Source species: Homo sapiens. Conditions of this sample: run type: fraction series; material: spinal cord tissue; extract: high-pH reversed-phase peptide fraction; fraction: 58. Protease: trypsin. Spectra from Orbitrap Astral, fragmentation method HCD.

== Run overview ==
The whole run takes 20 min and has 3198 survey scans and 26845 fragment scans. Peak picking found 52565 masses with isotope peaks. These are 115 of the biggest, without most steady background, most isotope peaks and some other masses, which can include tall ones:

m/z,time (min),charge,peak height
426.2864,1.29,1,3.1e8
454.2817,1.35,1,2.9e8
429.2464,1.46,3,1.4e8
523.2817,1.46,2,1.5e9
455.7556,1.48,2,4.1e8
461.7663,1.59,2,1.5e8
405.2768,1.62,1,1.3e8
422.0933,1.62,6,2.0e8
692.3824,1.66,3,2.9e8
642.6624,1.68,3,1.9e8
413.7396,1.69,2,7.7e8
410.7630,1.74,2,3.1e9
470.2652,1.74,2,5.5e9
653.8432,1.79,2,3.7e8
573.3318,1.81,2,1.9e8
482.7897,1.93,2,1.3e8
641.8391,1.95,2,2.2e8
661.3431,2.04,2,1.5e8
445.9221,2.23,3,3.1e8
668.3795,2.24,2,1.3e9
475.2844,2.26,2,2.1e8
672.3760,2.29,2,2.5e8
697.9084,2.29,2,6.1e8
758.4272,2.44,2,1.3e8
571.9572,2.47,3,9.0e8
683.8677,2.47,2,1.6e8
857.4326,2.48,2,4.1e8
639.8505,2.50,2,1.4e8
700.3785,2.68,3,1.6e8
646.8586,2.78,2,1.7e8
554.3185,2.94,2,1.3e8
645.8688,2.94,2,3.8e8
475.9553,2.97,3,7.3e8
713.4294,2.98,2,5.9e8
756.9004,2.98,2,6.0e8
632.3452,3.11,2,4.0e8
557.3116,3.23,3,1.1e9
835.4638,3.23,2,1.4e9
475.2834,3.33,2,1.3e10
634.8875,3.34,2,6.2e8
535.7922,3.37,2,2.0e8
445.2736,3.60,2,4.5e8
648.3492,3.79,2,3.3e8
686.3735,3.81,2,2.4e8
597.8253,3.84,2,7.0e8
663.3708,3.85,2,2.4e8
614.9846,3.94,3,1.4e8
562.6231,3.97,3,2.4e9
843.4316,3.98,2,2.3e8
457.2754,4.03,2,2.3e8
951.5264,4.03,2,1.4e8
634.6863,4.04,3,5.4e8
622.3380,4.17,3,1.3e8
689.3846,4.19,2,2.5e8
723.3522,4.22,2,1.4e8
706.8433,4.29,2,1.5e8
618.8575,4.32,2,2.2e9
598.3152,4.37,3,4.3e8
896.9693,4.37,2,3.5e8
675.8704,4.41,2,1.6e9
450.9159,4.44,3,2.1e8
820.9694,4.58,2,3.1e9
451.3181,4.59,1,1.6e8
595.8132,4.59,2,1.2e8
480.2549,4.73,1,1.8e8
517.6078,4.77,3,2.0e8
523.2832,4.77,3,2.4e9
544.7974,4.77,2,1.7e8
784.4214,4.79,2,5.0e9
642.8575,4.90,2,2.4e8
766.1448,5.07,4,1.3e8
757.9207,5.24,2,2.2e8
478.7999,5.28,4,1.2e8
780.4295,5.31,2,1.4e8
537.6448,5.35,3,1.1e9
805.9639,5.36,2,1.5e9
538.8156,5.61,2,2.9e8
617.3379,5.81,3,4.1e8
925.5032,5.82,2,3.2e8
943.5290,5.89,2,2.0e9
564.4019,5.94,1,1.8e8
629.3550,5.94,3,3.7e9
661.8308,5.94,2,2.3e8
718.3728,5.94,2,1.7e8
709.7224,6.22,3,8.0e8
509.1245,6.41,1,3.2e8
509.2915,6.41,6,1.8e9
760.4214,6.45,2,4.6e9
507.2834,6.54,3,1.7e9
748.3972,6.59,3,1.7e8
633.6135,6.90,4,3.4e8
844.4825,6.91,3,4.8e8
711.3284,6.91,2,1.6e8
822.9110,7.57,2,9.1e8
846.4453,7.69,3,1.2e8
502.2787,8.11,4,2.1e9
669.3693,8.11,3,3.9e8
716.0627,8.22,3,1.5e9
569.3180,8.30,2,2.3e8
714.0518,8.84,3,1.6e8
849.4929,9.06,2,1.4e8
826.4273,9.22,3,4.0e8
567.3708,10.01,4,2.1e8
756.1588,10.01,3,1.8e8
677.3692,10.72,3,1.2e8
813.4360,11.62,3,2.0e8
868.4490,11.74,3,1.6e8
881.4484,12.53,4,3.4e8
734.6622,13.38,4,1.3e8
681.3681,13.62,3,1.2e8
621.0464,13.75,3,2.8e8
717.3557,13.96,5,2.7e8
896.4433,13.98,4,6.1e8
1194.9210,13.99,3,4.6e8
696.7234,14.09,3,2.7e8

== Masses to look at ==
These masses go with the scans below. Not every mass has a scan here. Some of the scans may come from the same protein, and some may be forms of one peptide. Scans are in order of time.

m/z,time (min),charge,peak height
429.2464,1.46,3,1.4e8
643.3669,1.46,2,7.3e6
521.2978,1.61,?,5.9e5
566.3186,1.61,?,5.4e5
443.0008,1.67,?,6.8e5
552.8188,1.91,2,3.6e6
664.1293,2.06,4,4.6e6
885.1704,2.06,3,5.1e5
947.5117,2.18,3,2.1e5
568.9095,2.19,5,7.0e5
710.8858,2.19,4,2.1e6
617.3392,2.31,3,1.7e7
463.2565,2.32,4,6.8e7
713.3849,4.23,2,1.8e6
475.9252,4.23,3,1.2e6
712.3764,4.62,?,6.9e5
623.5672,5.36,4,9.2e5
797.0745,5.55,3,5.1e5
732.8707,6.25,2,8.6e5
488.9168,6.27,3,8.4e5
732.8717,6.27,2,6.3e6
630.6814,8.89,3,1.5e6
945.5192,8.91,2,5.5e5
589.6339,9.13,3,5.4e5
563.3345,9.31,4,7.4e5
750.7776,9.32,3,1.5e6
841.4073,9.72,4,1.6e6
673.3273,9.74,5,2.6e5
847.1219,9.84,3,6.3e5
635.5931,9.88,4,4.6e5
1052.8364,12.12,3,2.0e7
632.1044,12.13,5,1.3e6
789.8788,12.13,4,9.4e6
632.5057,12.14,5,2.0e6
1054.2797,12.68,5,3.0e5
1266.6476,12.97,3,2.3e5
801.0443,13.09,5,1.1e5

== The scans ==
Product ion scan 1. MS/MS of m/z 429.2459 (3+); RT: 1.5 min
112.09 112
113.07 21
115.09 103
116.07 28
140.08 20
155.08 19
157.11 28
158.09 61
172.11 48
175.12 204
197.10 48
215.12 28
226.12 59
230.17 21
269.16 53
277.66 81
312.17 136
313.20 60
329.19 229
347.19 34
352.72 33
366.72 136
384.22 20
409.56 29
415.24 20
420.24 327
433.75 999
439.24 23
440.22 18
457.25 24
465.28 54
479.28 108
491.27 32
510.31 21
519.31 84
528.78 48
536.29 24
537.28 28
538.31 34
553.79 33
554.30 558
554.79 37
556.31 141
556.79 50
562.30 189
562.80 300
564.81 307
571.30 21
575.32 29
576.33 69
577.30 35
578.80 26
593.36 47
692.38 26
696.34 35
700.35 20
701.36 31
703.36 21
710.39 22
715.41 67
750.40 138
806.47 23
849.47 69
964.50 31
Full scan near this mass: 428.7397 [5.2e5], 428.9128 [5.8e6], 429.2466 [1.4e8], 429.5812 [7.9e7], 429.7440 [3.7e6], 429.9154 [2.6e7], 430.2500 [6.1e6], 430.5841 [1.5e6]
Interpretation: (tmtpro)-DVGRPQPGR, secure, 99%
Matched peaks: 433.75 -> y8++, 554.30 -> y5, 420.24 -> b1, 329.19 -> y3, 175.12 -> y1, 556.31 -> b8++, 750.40 -> y7-NH3, 312.17 -> y3-NH3, 366.72 -> b4++, 112.09 -> Imm-R-NH3, 479.28 -> b6++, 519.31 -> b2, 277.66 -> y5++, 849.47 -> y8-NH3, 576.33 -> b3, 715.41 -> b4-NH3, 158.09 -> y1-NH3, 313.20 -> internal-VGR, 226.12 -> internal-PQ, 347.19 -> y6-NH3++, 215.12 -> y2-NH3, 157.11 -> y1-H2O, 537.28 -> y5-NH3, 457.25 -> y4, 439.24 -> y4-H2O, 384.22 -> y7++, 155.08 -> internal-PG, 440.22 -> y4-NH3

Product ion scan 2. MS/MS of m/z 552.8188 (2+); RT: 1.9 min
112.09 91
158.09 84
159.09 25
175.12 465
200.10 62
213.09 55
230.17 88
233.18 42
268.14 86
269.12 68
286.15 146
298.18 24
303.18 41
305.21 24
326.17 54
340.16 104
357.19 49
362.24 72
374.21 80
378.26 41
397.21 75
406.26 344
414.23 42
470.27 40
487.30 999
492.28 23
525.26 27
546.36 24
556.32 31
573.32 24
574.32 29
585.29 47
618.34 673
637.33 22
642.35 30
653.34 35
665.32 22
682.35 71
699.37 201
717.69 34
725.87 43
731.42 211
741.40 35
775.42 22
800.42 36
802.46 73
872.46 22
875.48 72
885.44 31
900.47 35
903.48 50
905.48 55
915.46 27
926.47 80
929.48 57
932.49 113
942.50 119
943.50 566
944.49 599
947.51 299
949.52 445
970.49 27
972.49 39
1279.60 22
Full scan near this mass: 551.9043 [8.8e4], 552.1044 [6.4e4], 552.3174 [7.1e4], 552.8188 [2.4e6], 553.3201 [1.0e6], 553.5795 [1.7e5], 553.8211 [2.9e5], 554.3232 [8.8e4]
Interpretation: (tmtpro)-TPDIAQR, secure, 99%
Matched peaks: 487.30 -> y4, 618.34 -> b3, 175.12 -> y1, 406.26 -> b1, 731.42 -> b4, 699.37 -> y6, 286.15 -> y2-NH3, 112.09 -> Imm-R-NH3, 158.09 -> y1-NH3, 374.21 -> y3, 397.21 -> internal-PDIA, 802.46 -> b5, 682.35 -> y6-NH3, 200.10 -> internal-AQ, 213.09 -> internal-PD, 326.17 -> internal-PDI, 357.19 -> y3-NH3, 585.29 -> y5-NH3, 378.26 -> a1, 303.18 -> y2, 470.27 -> y4-NH3, 525.26 -> internal-PDIAQ, 305.21 -> whole tag

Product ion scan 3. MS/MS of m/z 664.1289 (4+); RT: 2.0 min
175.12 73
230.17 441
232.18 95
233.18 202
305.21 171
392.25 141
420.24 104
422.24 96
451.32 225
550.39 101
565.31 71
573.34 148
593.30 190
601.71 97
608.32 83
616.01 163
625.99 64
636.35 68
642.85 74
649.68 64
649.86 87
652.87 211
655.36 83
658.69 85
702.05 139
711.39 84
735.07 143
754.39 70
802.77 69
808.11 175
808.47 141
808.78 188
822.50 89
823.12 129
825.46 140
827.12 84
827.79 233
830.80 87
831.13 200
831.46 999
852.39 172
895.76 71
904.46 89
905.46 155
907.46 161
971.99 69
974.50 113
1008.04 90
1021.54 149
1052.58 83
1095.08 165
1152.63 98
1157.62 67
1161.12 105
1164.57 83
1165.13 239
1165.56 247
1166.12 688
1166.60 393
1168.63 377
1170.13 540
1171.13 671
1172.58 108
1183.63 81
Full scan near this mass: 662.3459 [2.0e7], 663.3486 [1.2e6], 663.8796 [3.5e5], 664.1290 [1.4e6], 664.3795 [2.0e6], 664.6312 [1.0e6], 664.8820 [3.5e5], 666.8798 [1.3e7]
Interpretation: (tmtpro)-SSEEDK(tmtpro)K(tmtpro)EEEVK(tmtpro), probable, 90%
Matched peaks: 451.32 -> y1, 852.39 -> b5, 305.21 -> whole tag, 616.01 -> b8+++, 735.07 -> b11+++, 392.25 -> b1, 808.47 -> y4, 702.05 -> b10+++, 550.39 -> y2, 1052.58 -> b10++, 608.32 -> b3, 642.85 -> b6++

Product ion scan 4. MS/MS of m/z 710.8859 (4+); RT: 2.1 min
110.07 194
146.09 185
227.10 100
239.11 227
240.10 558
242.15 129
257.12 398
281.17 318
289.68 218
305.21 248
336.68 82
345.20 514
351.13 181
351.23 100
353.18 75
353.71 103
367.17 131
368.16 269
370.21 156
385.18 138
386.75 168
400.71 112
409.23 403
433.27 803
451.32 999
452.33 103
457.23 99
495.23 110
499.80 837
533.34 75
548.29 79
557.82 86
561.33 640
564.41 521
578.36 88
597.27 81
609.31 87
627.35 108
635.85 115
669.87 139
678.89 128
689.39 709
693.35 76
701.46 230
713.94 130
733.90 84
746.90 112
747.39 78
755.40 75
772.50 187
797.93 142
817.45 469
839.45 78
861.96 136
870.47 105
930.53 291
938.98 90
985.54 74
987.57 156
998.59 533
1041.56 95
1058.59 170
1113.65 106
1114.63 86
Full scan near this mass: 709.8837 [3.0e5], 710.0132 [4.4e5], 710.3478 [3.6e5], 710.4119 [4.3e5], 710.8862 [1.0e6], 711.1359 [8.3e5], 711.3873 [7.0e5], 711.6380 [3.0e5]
Interpretation: (tmtpro)-QQQQLQQQQQR(cit)DPEAHIK(tmtpro), probable, 85%; alternatively none of these, outside chance, 15%
Matched peaks: 451.32 -> y1, 499.80 -> y6++, 433.27 -> b1, 689.39 -> b3, 561.33 -> b2, 998.59 -> y6, 564.41 -> y2, 817.45 -> b4, 257.12 -> internal-QQ, 930.53 -> b5, 305.21 -> whole tag, 701.46 -> y3, 110.07 -> Imm-H, 772.50 -> y4, 1058.59 -> b6, 386.75 -> y4++, 370.21 -> internal-QQL, 385.18 -> internal-QQQ, 242.15 -> internal-QL, 635.85 -> y8++, 627.35 -> y8-NH3++, 351.23 -> y3++, 227.10 -> internal-PE, 1041.56 -> b6-NH3, 755.40 -> y10-NH3++

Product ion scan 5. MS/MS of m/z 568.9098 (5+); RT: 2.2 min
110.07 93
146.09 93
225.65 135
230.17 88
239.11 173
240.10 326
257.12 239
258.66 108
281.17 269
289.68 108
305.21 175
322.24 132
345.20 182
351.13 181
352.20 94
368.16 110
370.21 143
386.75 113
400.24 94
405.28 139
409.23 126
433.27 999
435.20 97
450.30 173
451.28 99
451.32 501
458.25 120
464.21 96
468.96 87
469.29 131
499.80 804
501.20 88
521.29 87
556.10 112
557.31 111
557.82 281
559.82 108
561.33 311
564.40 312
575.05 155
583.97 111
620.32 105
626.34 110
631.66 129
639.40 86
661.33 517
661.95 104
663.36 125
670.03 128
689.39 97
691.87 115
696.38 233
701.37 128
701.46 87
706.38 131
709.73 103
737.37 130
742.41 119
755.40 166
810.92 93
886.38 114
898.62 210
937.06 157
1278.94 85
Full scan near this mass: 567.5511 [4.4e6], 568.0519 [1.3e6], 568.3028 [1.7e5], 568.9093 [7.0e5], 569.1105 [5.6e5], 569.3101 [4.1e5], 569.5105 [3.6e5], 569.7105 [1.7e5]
Interpretation: (tmtpro)-QQQQLQQ(deam)QQQRDPEAHIK(tmtpro), outside chance, 20%; alternatively (tmtpro)-QQQQLQ(deam)QQQQRDPEAHIK(tmtpro), outside chance, 15%; alternatively (tmtpro)-QQQQLQQQ(deam)QQRDPEAHIK(tmtpro), outside chance, 15%; alternatively (tmtpro)-QQQQLQQQQQ(deam)RDPEAHIK(tmtpro), outside chance, 15%; alternatively none of these, outside chance, 35%
Matched peaks for the first candidate: 433.27 -> b1, 499.80 -> y6++, 451.32 -> y1, 564.40 -> y2, 561.33 -> b2, 305.21 -> whole tag, 370.21 -> internal-QQL, 405.28 -> a1, 386.75 -> y4++, 557.31 -> y7++, 451.28 -> y5++, 435.20 -> internal-PEAH, 689.39 -> b3, 110.07 -> Imm-H, 701.46 -> y3

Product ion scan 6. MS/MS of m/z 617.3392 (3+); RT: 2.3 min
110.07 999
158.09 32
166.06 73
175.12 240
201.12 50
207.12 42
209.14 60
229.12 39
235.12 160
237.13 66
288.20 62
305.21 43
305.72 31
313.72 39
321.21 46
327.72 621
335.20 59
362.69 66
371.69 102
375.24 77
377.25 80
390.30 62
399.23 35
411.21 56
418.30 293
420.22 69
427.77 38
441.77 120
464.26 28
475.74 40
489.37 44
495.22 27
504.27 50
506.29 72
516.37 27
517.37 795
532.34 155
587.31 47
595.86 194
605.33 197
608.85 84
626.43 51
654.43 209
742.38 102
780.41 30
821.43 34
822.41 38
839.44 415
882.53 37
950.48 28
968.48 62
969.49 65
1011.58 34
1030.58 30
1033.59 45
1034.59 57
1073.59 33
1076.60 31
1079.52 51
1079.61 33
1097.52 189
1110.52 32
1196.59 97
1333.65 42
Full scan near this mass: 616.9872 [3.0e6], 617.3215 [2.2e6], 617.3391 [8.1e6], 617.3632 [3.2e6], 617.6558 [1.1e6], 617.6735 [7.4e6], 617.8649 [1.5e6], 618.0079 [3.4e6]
Interpretation: (tmtpro)-LVHVEEPHTETVR, secure, 99%
Matched peaks: 110.07 -> Imm-H, 517.37 -> b2, 327.72 -> b3++, 839.44 -> y7, 418.30 -> b1, 175.12 -> y1, 654.43 -> b3, 605.33 -> y5, 1097.52 -> y9, 235.12 -> internal-PH, 441.77 -> b5++, 371.69 -> y6++, 742.38 -> y6, 1196.59 -> y10, 377.25 -> b4++, 375.24 -> y3, 506.29 -> b6++, 420.22 -> y7++, 237.13 -> internal-VH, 362.69 -> y6-H2O++, 969.49 -> y8 isotope, 390.30 -> a1, 968.48 -> y8, 209.14 -> internal-VH-CO, 411.21 -> y7-H2O++, 1079.52 -> y9-H2O, 626.43 -> a3, 504.27 -> y4, 201.12 -> internal-TV, 587.31 -> y5-H2O, 489.37 -> a2, 305.21 -> whole tag, 207.12 -> internal-PH-CO, 1333.65 -> y11, 475.74 -> y8-H2O++, 229.12 -> internal-VE, 822.41 -> y7-NH3, 882.53 -> b5, 821.43 -> y7-H2O, 1011.58 -> b6, 158.09 -> y1-NH3, 495.22 -> internal-HVEE

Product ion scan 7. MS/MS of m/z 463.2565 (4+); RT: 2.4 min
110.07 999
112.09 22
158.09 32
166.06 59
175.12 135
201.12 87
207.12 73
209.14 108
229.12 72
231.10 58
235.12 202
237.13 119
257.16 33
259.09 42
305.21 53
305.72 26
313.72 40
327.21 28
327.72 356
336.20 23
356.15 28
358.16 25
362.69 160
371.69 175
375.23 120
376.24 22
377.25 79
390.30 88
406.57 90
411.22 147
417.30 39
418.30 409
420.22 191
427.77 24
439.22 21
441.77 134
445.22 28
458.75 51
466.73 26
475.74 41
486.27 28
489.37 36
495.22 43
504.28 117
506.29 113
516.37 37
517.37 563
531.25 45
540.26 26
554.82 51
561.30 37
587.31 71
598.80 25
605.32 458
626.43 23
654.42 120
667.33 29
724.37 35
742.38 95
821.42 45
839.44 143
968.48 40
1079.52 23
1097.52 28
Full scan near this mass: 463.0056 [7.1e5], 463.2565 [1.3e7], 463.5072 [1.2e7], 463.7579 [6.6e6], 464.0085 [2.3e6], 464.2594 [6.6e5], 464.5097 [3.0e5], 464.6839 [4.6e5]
The same neutral mass as scan 6, at another charge and at about the same time. The peaks in common include scan 6's y4, y5, y6, y6++, y7, y7++, y8 and y9.
Interpretation: (tmtpro)-LVHVEEPHTETVR, secure, 99%
Matched peaks: 110.07 -> Imm-H, 517.37 -> b2, 605.32 -> y5, 418.30 -> b1, 327.72 -> b3++, 235.12 -> internal-PH, 420.22 -> y7++, 371.69 -> y6++, 362.69 -> y6-H2O++, 411.22 -> y7-H2O++, 839.44 -> y7, 175.12 -> y1, 441.77 -> b5++, 654.42 -> b3, 375.23 -> y3, 237.13 -> internal-VH, 504.28 -> y4, 506.29 -> b6++, 209.14 -> internal-VH-CO, 742.38 -> y6, 390.30 -> a1, 201.12 -> internal-TV, 377.25 -> b4++, 207.12 -> internal-PH-CO, 229.12 -> internal-VE, 587.31 -> y5-H2O, 231.10 -> internal-TE, 305.21 -> whole tag, 554.82 -> b7++, 458.75 -> prec-H2O++++, 821.42 -> y7-H2O, 495.22 -> internal-HVEE, 259.09 -> internal-EE, 475.74 -> y8-H2O++, 968.48 -> y8, 489.37 -> a2, 724.37 -> y6-H2O, 257.16 -> y2-NH3, 158.09 -> y1-NH3, 667.33 -> y11++, 356.15 -> internal-EEP, 1097.52 -> y9, 445.22 -> y11+++, 486.27 -> y4-H2O, 540.26 -> y9-H2O++, 358.16 -> internal-VEE, 598.80 -> y10++, 1079.52 -> y9-H2O, 336.20 -> internal-VHV, 626.43 -> a3, 112.09 -> Imm-R-NH3

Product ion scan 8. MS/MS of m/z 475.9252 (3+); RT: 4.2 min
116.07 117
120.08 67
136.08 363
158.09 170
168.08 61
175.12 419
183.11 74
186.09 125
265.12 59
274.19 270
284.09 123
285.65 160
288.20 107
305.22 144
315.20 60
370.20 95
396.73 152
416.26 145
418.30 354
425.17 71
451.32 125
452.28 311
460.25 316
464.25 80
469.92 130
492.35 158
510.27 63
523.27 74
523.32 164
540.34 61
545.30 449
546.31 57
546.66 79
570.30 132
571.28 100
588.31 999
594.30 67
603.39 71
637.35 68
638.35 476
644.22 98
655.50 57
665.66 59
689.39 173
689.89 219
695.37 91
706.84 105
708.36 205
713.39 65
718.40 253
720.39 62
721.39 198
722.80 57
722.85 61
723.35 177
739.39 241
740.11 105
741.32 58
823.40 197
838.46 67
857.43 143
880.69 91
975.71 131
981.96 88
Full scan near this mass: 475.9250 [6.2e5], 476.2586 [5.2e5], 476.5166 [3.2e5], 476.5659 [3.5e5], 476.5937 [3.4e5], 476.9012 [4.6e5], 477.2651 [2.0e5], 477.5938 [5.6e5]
Interpretation: (tmtpro)-FADTVQGEVR, secure, 99%
Matched peaks: 588.31 -> y5, 638.35 -> b3, 175.12 -> y1, 460.25 -> y4, 452.28 -> b1, 274.19 -> y2, 739.39 -> b4, 721.39 -> b4-H2O, 158.09 -> y1-NH3, 523.32 -> b2, 285.65 -> y5-H2O++, 305.22 -> whole tag, 570.30 -> y5-H2O, 469.92 -> prec-H2O+++, 186.09 -> internal-QG, 571.28 -> y5-NH3, 838.46 -> b5, 120.08 -> Imm-F

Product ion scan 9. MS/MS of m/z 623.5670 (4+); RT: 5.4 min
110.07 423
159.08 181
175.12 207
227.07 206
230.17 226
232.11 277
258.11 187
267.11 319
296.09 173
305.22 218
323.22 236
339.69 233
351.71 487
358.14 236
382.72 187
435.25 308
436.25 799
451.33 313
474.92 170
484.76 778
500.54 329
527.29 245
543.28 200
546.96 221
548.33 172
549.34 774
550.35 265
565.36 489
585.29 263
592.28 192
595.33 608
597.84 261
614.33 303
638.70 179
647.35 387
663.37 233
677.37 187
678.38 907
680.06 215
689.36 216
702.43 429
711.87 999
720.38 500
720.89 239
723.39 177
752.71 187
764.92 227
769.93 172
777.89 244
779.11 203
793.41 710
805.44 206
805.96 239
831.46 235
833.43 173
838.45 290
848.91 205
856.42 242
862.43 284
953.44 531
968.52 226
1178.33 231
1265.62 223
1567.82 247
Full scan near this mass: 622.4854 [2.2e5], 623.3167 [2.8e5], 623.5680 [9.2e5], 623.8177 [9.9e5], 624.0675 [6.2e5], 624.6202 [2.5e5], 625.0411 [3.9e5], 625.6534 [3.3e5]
Interpretation: (tmtpro)-MLEDC(cam)VQETIHEHNK(tmtpro), secure, 99%
Matched peaks: 711.87 -> y9-NH3++, 678.38 -> b3, 436.25 -> b1, 484.76 -> y5++, 549.34 -> b2, 793.41 -> b4, 953.44 -> b5, 720.38 -> y9++, 565.36 -> y2, 351.71 -> y3++, 702.43 -> y3, 110.07 -> Imm-H, 647.35 -> y8-H2O++, 267.11 -> internal-HE, 451.33 -> y1, 831.46 -> y4, 968.52 -> y5, 305.22 -> whole tag, 258.11 -> internal-QE, 769.93 -> y10++, 548.33 -> y2-NH3

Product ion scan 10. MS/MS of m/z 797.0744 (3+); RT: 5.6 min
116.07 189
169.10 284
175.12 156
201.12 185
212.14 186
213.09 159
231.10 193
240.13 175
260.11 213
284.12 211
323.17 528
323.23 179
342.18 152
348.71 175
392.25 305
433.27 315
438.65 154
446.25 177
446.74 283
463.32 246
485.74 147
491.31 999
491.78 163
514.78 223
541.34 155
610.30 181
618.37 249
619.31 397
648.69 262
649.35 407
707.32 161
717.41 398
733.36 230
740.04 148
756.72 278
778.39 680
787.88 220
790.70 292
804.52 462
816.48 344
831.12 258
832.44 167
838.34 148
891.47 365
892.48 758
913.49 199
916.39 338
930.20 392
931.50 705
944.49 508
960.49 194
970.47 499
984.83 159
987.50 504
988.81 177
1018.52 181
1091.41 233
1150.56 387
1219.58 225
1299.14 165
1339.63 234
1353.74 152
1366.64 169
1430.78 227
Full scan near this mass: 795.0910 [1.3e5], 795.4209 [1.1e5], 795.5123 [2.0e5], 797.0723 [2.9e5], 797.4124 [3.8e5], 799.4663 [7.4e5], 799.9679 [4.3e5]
Interpretation: (tmtpro)-SVPEVDPAATMPR(cit)SQSQQR, probable, 90%
Matched peaks: 491.31 -> b2, 931.50 -> b6, 987.50 -> y8, 970.47 -> y8-NH3, 717.41 -> b4, 816.48 -> b5, 392.25 -> b1, 463.32 -> a2, 1219.58 -> y10, 284.12 -> internal-DPA, 913.49 -> b6-H2O, 610.30 -> y10++, 240.13 -> internal-PAA, 175.12 -> y1, 342.18 -> internal-PR(cit)S, 485.74 -> y8-NH3++

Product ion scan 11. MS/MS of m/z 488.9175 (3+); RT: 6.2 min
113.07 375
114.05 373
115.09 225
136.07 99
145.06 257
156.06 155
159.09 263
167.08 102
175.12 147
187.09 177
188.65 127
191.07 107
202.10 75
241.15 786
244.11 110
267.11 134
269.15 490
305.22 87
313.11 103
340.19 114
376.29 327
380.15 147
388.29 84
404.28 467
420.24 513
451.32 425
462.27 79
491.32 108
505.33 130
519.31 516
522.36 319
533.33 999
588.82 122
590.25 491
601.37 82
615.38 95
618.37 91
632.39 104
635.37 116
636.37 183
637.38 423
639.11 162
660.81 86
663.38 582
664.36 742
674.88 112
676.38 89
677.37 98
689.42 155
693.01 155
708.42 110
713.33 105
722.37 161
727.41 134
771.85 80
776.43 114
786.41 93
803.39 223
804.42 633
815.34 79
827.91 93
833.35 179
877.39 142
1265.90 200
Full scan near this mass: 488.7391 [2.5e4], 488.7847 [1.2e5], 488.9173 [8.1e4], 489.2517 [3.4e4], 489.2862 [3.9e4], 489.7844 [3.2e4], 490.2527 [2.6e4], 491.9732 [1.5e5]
Interpretation: (tmtpro)-DVLGWGENDR, secure, 99%
Matched peaks: 519.31 -> b2, 420.24 -> b1, 590.25 -> y5, 159.09 -> Imm-W, 833.35 -> y7, 689.42 -> b4, 380.15 -> y6-NH3++, 175.12 -> y1, 491.32 -> a2, 632.39 -> b3, 815.34 -> y7-H2O

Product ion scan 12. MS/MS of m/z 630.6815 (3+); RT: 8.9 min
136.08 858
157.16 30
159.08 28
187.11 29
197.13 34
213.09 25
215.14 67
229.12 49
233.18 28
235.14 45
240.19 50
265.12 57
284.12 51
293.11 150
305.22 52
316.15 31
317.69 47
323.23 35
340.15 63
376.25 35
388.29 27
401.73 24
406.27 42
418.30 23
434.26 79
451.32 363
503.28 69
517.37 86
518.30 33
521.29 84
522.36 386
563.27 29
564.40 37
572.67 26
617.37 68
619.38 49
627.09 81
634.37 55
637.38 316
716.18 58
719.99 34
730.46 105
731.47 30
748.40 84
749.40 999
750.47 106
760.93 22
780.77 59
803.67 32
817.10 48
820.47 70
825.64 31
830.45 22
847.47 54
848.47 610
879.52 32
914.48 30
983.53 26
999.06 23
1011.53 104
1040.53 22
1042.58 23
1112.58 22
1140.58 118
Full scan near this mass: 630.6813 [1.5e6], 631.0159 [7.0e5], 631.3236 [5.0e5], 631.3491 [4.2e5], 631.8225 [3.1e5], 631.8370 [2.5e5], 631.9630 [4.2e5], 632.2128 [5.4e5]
Interpretation: (tmtpro)-ESLDVYELDAK(tmtpro), secure, 99%
Matched peaks: 749.40 -> b4, 136.08 -> Imm-Y, 848.47 -> b5, 522.36 -> y2, 451.32 -> y1, 637.38 -> y3, 293.11 -> internal-YE, 1140.58 -> b7, 750.47 -> y4, 1011.53 -> b6, 521.29 -> b2, 434.26 -> b1, 820.47 -> a5, 503.28 -> b2-H2O, 265.12 -> internal-YE-CO, 634.37 -> b3, 305.22 -> whole tag, 229.12 -> internal-LD, 619.38 -> y3-H2O, 406.27 -> a1, 879.52 -> y5, 316.15 -> internal-SLD, 983.53 -> a6, 1042.58 -> y6, 1112.58 -> a7, 830.45 -> b5-H2O

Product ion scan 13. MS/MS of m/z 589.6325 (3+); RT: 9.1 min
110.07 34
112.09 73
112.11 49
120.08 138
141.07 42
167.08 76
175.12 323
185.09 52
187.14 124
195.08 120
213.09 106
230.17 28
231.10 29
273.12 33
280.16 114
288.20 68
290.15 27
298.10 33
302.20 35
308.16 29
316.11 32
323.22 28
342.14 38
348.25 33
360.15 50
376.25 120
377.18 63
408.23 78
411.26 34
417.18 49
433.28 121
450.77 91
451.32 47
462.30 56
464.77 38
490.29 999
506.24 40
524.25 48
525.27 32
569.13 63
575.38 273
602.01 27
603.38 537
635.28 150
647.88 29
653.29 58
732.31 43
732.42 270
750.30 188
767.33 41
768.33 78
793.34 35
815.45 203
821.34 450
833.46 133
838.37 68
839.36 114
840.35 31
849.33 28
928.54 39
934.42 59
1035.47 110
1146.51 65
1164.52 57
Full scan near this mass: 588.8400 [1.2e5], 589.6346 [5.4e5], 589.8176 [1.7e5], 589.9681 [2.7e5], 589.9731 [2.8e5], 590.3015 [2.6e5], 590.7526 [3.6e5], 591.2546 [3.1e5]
Interpretation: none found

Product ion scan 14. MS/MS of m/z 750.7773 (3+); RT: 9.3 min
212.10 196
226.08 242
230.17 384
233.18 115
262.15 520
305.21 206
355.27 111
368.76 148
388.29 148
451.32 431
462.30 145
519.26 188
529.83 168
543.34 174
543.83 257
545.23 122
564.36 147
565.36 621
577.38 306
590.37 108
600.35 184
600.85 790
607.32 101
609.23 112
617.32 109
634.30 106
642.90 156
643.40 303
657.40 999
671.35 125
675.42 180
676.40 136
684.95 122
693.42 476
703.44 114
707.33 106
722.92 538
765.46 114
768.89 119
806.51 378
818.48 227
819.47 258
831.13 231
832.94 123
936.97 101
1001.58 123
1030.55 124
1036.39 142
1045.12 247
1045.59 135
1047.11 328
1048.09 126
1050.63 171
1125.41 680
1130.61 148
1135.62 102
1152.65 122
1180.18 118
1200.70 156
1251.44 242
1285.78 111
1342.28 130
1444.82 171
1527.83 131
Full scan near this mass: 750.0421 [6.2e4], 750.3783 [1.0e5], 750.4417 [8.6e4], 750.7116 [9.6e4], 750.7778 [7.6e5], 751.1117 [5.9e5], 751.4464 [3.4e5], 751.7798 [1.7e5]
Interpretation: (tmtpro)-K(tmtpro)WYNLMIQNK(tmtpro), secure, 99%
Matched peaks: 657.40 -> b5++, 600.85 -> b4++, 565.36 -> y2, 722.92 -> b6++, 693.42 -> y3, 451.32 -> y1, 806.51 -> y4, 543.83 -> b3++, 305.21 -> whole tag, 1050.63 -> y6, 1444.82 -> b6, 1200.70 -> b4, 462.30 -> b2++, 676.40 -> y3-NH3

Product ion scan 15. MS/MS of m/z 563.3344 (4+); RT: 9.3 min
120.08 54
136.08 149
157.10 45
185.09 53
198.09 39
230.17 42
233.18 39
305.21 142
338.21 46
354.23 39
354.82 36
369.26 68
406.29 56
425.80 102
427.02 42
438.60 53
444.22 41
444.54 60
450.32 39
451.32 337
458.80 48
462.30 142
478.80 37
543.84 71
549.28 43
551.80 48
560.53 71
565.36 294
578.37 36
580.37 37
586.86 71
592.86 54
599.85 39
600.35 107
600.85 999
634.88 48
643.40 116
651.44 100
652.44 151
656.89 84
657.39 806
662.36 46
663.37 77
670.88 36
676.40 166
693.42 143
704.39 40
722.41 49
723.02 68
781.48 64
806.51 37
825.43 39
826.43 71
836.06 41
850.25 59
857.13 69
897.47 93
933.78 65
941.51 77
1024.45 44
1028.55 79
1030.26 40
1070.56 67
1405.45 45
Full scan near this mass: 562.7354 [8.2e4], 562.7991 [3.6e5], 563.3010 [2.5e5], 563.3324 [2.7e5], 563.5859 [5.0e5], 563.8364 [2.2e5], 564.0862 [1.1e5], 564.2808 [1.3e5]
The same neutral mass as scan 14, at another charge and at about the same time. The peaks in common include that scan's b2++, b3++, b4++, b5++, y1, y2, y3 and y4.
Interpretation: (tmtpro)-K(tmtpro)WYNLMIQNK(tmtpro), secure, 99%
Matched peaks: 600.85 -> b4++, 657.39 -> b5++, 451.32 -> y1, 565.36 -> y2, 676.40 -> y3-NH3, 136.08 -> Imm-Y, 693.42 -> y3, 462.30 -> b2++, 305.21 -> whole tag, 543.84 -> b3++, 369.26 -> b1++, 806.51 -> y4

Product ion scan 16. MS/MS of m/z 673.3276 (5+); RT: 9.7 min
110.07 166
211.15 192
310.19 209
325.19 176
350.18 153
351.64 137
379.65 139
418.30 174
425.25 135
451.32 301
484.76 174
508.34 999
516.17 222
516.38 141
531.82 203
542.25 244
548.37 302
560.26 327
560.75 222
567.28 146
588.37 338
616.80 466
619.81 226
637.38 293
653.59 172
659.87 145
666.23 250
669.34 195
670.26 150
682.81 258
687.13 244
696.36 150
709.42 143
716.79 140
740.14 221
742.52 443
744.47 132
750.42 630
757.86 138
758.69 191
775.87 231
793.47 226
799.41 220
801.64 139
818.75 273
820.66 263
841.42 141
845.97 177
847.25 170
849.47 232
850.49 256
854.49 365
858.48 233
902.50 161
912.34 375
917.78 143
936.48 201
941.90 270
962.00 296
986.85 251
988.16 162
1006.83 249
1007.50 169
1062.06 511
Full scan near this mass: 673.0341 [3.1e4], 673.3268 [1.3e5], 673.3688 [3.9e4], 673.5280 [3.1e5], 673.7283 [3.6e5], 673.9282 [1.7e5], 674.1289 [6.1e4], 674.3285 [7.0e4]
Interpretation: (tmtpro)-LTC(cam)AVGDGGNDVSMIQESDC(cam)GVGVEGK(tmtpro), probable, 90%
Matched peaks: 508.34 -> y2, 750.42 -> b4, 451.32 -> y1, 637.38 -> y3, 849.47 -> b5, 775.87 -> y12-H2O++, 793.47 -> y5, 310.19 -> y3-H2O++, 418.30 -> b1, 841.42 -> y13++

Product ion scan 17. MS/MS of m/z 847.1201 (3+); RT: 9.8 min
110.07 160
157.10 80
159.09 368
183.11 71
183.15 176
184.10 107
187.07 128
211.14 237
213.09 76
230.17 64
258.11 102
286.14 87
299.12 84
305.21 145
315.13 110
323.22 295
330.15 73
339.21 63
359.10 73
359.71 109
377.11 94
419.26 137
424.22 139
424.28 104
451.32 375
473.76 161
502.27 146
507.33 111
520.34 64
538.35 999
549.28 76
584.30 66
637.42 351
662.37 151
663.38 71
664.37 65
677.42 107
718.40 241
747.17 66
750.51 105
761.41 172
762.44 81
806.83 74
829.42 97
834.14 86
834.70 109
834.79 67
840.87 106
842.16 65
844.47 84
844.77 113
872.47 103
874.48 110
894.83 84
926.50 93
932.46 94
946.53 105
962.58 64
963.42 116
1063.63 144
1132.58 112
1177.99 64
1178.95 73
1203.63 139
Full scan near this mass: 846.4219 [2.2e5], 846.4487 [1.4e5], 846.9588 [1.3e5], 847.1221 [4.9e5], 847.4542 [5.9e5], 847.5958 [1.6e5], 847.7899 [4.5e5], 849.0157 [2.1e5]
Interpretation: (tmtpro)-NAK(succ)EVGEAIC(cam)TDPLVSK(tmtpro), probable, 90%
Matched peaks: 538.35 -> y2, 451.32 -> y1, 637.42 -> y3, 718.40 -> b3, 211.14 -> internal-PL, 183.15 -> internal-PL-CO, 473.76 -> b5++, 502.27 -> b6++, 305.21 -> whole tag, 1063.63 -> y7, 424.22 -> b4++, 1203.63 -> b8, 419.26 -> b1, 187.07 -> internal-GE, 1132.58 -> b7, 359.71 -> b3++, 946.53 -> b5, 750.51 -> y4, 424.28 -> y5++, 258.11 -> internal-GEA, 377.11 -> internal-C(cam)TD, 286.14 -> internal-EVG, 157.10 -> internal-VG, 213.09 -> internal-DP, 359.10 -> internal-C(cam)TD-H2O, 520.34 -> y2-H2O, 962.58 -> y6

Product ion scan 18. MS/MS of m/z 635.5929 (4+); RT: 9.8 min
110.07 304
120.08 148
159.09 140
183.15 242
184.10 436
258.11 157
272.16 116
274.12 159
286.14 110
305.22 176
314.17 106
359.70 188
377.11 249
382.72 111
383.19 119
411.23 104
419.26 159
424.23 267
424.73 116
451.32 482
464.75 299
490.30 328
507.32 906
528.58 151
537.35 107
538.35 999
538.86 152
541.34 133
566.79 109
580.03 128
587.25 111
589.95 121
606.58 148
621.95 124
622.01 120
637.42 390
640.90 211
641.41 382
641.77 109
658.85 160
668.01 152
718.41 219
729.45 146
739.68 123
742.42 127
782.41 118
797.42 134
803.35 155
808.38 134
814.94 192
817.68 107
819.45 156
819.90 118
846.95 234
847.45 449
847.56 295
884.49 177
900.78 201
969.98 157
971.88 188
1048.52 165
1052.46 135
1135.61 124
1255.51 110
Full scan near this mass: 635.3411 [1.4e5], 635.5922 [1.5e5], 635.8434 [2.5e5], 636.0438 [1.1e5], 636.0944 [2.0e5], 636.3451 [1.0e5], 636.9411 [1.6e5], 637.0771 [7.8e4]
The same neutral mass as scan 17, at another charge and at about the same time. Recurring here: that scan's b1, b3, b3++, b4++, y1, y2 and y3.
Interpretation: (tmtpro)-NAK(succ)EVGEAIC(cam)TDPLVSK(tmtpro), probable, 90%
Matched peaks: 538.35 -> y2, 451.32 -> y1, 847.45 -> b4, 637.42 -> y3, 490.30 -> b2, 464.75 -> b5-H2O++, 847.56 -> y5, 424.23 -> b4++, 377.11 -> internal-C(cam)TD, 846.95 -> y13++, 718.41 -> b3, 359.70 -> b3++, 305.22 -> whole tag, 658.85 -> b9++, 419.26 -> b1, 258.11 -> internal-GEA, 819.45 -> a4, 797.42 -> y12++, 286.14 -> internal-EVG, 566.79 -> b7++, 314.17 -> internal-EAI

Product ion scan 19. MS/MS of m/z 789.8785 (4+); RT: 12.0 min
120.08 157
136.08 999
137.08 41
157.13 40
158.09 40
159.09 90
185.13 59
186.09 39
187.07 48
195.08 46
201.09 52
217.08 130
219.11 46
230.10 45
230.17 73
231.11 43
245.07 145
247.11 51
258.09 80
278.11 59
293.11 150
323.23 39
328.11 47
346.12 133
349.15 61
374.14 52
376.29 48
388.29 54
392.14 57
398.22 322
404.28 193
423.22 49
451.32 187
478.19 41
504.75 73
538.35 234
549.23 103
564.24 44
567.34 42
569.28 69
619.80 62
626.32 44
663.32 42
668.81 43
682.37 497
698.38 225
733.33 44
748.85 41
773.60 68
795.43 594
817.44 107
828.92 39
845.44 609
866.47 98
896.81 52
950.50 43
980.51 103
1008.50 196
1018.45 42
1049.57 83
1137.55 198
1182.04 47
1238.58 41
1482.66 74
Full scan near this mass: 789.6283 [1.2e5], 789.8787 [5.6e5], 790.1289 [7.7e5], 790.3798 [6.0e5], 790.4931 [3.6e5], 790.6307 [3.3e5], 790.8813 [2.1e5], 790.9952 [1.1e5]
Interpretation: (tmtpro)-VYDYYETDEFAIAEYNAPC(cam)SK(tmtpro), secure, 99%
Matched peaks: 136.08 -> Imm-Y, 845.44 -> b4, 795.43 -> y4, 682.37 -> b3, 398.22 -> y4++, 538.35 -> y2, 698.38 -> y3, 1137.55 -> b6, 1008.50 -> b5, 404.28 -> b1, 451.32 -> y1, 120.08 -> Imm-F, 293.11 -> internal-YE, 245.07 -> internal-DE, 346.12 -> internal-ETD, 217.08 -> internal-TD, 817.44 -> a4, 980.51 -> y6, 866.47 -> y5, 258.09 -> internal-PC(cam), 1482.66 -> b9, 349.15 -> internal-YNA, 278.11 -> internal-YN, 185.13 -> internal-AI, 392.14 -> internal-DEF, 374.14 -> internal-DEF-H2O, 201.09 -> internal-AE, 376.29 -> a1, 328.11 -> internal-ETD-H2O, 219.11 -> internal-FA, 230.10 -> internal-PC(cam)-CO, 567.34 -> b2, 663.32 -> y9-H2O++, 1238.58 -> b7, 478.19 -> internal-AEYN, 158.09 -> internal-NA-CO, 157.13 -> internal-AI-CO, 828.92 -> y12-H2O++, 186.09 -> internal-NA

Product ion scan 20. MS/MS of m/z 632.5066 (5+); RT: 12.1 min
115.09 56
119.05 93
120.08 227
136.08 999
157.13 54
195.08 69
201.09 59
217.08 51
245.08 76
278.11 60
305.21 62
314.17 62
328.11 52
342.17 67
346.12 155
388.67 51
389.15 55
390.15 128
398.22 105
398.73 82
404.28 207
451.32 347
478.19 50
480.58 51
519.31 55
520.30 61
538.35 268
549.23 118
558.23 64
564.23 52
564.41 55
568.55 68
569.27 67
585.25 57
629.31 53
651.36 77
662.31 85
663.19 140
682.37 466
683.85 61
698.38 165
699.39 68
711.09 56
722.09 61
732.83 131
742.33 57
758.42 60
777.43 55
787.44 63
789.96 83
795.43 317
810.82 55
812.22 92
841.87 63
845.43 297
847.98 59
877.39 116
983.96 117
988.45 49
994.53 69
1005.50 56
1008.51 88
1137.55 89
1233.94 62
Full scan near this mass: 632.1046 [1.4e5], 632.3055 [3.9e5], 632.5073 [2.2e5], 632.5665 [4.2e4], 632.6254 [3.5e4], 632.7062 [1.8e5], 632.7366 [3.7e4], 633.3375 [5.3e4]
Interpretation: (tmtpro)-VYDYYETDEFAIAEYNAPC(cam)SK(tmtpro) isolated at M+2, probable, 90%
Matched peaks: 136.08 -> Imm-Y, 682.37 -> b3, 451.32 -> y1, 795.43 -> y4, 845.43 -> b4, 538.35 -> y2, 120.08 -> Imm-F, 404.28 -> b1, 698.38 -> y3, 346.12 -> internal-ETD, 398.22 -> y4++, 1137.55 -> b6, 245.08 -> internal-DE, 305.21 -> whole tag, 314.17 -> internal-IAE, 278.11 -> internal-YN, 201.09 -> internal-AE, 777.43 -> y4-H2O, 328.11 -> internal-ETD-H2O, 217.08 -> internal-TD, 478.19 -> internal-AEYN

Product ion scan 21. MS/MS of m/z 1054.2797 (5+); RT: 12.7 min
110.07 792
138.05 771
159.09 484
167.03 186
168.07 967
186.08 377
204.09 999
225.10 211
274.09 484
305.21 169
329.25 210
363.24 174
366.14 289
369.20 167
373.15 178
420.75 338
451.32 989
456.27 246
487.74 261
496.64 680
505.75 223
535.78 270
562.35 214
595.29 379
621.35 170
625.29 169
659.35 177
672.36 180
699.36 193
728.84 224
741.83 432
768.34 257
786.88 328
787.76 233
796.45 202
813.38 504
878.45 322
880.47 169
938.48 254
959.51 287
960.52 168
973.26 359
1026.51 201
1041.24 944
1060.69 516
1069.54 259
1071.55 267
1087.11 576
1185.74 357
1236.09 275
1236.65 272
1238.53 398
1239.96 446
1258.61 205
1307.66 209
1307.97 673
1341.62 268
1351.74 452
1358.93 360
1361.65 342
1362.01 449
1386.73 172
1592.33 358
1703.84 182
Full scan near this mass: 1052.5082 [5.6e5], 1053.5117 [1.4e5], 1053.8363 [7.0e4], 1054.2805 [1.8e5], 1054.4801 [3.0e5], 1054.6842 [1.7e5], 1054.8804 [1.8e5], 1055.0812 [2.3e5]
Interpretation: no peptide assigned

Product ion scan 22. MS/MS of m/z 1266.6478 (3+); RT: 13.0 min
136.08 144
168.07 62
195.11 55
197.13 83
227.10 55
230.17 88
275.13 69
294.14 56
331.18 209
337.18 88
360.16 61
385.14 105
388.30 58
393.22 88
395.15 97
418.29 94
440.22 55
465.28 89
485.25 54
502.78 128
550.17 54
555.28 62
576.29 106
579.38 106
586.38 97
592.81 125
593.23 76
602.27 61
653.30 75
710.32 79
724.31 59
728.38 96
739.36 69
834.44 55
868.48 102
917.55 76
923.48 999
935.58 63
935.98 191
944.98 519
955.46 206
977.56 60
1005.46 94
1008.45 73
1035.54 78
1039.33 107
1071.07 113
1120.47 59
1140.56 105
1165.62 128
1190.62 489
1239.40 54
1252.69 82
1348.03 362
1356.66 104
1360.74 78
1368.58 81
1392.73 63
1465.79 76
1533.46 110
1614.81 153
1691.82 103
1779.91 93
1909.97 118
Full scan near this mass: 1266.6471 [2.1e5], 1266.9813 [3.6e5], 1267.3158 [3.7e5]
Interpretation: (tmtpro)-LLSQEEGEYFNVPVPPEGSEAN(deam)EELRQK(tmtpro), uncertain, 55%; alternatively none of these, uncertain, 45%
Matched peaks: 944.98 -> y14++, 1190.62 -> b8, 1614.81 -> b11, 136.08 -> Imm-Y, 1909.97 -> b14, 579.38 -> y2, 418.29 -> b1

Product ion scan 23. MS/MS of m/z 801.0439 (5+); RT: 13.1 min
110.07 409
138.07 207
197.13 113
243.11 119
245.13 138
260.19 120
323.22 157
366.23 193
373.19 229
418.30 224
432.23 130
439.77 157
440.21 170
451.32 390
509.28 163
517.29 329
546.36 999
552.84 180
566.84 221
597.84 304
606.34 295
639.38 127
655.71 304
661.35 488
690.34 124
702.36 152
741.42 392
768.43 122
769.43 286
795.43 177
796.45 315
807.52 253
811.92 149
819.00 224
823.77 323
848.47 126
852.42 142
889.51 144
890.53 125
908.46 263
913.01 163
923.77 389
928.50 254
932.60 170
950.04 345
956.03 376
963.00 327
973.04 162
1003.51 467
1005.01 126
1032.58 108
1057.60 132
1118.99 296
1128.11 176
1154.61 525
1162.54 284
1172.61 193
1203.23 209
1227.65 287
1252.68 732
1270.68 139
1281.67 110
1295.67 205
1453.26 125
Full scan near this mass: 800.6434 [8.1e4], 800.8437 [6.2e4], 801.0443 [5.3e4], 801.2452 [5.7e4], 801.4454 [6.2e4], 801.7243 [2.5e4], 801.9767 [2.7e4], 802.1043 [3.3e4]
Interpretation: unknown

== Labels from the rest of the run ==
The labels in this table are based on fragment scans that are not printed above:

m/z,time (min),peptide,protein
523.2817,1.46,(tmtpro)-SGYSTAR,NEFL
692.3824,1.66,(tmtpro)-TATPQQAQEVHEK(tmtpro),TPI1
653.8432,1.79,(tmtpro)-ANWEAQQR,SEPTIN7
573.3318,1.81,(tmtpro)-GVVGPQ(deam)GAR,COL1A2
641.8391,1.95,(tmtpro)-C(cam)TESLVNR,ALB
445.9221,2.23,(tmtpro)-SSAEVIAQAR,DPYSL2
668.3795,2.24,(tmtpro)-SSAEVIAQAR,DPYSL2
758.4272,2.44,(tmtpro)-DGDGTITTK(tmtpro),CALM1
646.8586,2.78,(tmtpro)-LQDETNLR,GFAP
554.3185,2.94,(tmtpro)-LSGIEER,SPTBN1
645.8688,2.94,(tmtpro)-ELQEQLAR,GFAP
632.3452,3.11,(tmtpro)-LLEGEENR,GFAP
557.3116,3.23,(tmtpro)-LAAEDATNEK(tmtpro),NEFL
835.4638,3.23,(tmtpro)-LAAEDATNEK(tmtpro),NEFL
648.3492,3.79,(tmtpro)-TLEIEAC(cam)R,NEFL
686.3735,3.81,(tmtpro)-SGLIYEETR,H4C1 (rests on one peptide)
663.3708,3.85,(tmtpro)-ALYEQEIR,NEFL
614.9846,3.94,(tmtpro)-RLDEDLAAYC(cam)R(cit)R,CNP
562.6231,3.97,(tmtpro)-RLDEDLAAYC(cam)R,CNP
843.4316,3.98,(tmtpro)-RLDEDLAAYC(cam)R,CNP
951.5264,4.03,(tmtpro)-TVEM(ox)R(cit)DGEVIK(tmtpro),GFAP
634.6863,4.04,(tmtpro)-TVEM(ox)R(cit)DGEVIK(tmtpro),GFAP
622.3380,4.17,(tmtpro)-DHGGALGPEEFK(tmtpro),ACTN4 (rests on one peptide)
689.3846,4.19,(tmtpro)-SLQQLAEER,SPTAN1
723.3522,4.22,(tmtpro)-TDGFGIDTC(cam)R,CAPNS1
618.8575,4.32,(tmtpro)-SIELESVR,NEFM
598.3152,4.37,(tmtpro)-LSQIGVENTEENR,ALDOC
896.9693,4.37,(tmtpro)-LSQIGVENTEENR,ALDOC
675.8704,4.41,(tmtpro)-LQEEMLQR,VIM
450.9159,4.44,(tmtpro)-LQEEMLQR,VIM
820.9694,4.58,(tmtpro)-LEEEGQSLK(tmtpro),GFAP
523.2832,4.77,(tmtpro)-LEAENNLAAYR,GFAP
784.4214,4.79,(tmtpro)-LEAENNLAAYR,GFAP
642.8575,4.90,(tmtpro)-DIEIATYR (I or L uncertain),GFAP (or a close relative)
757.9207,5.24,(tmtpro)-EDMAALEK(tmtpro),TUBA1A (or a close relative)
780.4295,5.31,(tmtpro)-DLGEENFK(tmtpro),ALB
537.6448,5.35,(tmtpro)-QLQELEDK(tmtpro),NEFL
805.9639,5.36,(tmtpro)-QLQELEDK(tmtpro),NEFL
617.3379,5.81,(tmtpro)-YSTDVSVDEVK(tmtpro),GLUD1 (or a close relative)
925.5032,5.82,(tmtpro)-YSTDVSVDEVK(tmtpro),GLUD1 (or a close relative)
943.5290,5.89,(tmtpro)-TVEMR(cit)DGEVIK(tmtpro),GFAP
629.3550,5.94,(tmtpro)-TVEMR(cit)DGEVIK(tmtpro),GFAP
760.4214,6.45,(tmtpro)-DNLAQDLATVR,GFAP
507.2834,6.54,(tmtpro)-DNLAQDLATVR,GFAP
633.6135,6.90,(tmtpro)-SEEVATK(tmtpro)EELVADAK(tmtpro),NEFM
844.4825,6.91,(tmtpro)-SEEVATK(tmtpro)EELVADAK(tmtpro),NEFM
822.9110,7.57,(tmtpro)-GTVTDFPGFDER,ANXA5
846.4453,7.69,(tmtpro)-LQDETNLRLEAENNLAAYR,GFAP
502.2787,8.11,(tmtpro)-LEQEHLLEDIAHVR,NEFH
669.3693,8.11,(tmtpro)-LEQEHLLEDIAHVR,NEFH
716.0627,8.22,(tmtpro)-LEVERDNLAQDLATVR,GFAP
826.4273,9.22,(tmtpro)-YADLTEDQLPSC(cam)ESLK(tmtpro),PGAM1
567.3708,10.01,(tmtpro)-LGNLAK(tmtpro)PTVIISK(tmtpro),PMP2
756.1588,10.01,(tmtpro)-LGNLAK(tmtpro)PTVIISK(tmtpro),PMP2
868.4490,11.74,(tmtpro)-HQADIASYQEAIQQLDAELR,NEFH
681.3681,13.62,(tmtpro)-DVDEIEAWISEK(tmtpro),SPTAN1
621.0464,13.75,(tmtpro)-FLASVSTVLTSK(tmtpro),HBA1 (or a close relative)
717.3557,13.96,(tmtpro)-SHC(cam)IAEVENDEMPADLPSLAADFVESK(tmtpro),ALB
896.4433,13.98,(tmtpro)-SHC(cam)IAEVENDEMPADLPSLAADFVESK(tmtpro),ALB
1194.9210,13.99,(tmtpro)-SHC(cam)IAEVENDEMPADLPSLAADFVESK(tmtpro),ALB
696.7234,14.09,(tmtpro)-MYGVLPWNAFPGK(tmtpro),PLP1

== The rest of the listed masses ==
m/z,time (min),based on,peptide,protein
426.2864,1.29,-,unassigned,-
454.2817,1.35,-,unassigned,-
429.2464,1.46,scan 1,(tmtpro)-DVGRPQPGR,TAGLN2
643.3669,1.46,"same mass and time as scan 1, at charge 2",(tmtpro)-DVGRPQPGR,TAGLN2
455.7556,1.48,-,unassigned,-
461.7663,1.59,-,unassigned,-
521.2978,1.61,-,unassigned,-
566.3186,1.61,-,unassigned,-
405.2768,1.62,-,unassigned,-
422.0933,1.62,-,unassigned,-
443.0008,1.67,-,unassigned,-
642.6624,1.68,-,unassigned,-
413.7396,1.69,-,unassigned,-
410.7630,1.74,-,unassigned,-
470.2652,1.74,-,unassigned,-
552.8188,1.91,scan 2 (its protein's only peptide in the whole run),(tmtpro)-TPDIAQR,STK39 (rests on one peptide)
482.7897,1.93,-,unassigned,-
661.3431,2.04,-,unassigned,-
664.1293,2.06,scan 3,(tmtpro)-SSEEDK(tmtpro)K(tmtpro)EEEVK(tmtpro),USO1
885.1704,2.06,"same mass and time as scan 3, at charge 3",(tmtpro)-SSEEDK(tmtpro)K(tmtpro)EEEVK(tmtpro),USO1
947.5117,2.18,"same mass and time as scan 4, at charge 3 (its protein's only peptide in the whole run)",(tmtpro)-QQQQLQQQQQR(cit)DPEAHIK(tmtpro),MINK1 (rests on one peptide)
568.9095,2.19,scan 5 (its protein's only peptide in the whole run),(tmtpro)-QQQQLQQ(deam)QQQRDPEAHIK(tmtpro) (only a guess),"MINK1, if the peptide is right (rests on one peptide)"
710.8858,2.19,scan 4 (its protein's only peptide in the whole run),(tmtpro)-QQQQLQQQQQR(cit)DPEAHIK(tmtpro),MINK1 (rests on one peptide)
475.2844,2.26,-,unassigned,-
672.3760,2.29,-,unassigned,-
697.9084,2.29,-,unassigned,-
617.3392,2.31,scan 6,(tmtpro)-LVHVEEPHTETVR,A2M
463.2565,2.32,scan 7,(tmtpro)-LVHVEEPHTETVR,A2M
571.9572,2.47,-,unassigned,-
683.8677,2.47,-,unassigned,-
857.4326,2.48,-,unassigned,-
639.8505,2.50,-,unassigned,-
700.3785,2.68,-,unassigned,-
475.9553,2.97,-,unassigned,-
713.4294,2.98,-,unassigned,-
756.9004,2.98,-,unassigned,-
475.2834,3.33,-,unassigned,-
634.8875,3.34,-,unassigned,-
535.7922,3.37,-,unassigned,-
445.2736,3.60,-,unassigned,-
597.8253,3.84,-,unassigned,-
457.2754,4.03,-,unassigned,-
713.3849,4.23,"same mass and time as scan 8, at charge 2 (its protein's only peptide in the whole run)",(tmtpro)-FADTVQGEVR,CRYM (rests on one peptide)
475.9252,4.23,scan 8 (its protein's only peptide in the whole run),(tmtpro)-FADTVQGEVR,CRYM (rests on one peptide)
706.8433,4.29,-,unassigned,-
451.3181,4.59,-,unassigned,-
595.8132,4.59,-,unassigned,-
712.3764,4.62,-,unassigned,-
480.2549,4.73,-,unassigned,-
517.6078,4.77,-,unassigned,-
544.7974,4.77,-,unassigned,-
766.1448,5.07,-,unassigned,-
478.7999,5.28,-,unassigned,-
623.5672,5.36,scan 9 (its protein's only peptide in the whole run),(tmtpro)-MLEDC(cam)VQETIHEHNK(tmtpro),INTS13 (rests on one peptide)
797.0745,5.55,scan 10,(tmtpro)-SVPEVDPAATMPR(cit)SQSQQR,TOM1L2
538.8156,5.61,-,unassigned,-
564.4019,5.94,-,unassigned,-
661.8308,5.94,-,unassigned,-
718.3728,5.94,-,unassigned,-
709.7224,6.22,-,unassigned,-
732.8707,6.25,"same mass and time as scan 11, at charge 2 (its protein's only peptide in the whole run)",(tmtpro)-DVLGWGENDR,PPP1CC (rests on one peptide)
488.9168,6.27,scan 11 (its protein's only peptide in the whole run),(tmtpro)-DVLGWGENDR,PPP1CC (rests on one peptide)
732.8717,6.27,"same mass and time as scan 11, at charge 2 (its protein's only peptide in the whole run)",(tmtpro)-DVLGWGENDR,PPP1CC (rests on one peptide)
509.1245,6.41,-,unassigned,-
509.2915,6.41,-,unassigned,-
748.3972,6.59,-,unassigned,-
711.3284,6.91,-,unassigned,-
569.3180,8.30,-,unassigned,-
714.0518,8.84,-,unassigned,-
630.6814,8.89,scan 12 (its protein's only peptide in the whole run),(tmtpro)-ESLDVYELDAK(tmtpro),ASAH1 (rests on one peptide)
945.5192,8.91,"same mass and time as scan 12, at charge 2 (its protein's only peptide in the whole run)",(tmtpro)-ESLDVYELDAK(tmtpro),ASAH1 (rests on one peptide)
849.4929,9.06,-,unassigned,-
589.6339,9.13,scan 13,unassigned,-
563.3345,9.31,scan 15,(tmtpro)-K(tmtpro)WYNLMIQNK(tmtpro),ALDH5A1
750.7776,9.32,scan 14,(tmtpro)-K(tmtpro)WYNLMIQNK(tmtpro),ALDH5A1
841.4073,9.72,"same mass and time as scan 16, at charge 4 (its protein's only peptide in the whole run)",(tmtpro)-LTC(cam)AVGDGGNDVSMIQESDC(cam)GVGVEGK(tmtpro),ATP9A (rests on one peptide)
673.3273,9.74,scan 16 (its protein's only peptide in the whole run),(tmtpro)-LTC(cam)AVGDGGNDVSMIQESDC(cam)GVGVEGK(tmtpro),ATP9A (rests on one peptide)
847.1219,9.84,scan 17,(tmtpro)-NAK(succ)EVGEAIC(cam)TDPLVSK(tmtpro),ALDH5A1
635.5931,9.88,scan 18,(tmtpro)-NAK(succ)EVGEAIC(cam)TDPLVSK(tmtpro),ALDH5A1
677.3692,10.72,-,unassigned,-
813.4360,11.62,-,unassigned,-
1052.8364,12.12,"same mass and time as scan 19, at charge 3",(tmtpro)-VYDYYETDEFAIAEYNAPC(cam)SK(tmtpro),A2M
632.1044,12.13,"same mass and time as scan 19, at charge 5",(tmtpro)-VYDYYETDEFAIAEYNAPC(cam)SK(tmtpro),A2M
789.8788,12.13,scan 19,(tmtpro)-VYDYYETDEFAIAEYNAPC(cam)SK(tmtpro),A2M
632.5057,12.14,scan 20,(tmtpro)-VYDYYETDEFAIAEYNAPC(cam)SK(tmtpro) isolated at M+2,A2M
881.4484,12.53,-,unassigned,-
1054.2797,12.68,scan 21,unassigned,-
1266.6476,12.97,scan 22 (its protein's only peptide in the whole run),(tmtpro)-LLSQEEGEYFNVPVPPEGSEAN(deam)EELRQK(tmtpro) (uncertain),"PRKCB, if the peptide is right (rests on one peptide)"
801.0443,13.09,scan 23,unassigned,-
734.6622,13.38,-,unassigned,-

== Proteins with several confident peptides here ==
- Scans 6, 7, 19 and 20: 2 peptides of Alpha-2-macroglobulin (A2M, P01023). These scans cover residues 720-732 and 1449-1469 of its 1474 residues.
- Scans 14, 15, 17 and 18: 2 peptides of Succinate-semialdehyde dehydrogenase, mitochondrial (ALDH5A1, P51649). These scans cover residues 126-135 and 263-279 of its 535 residues.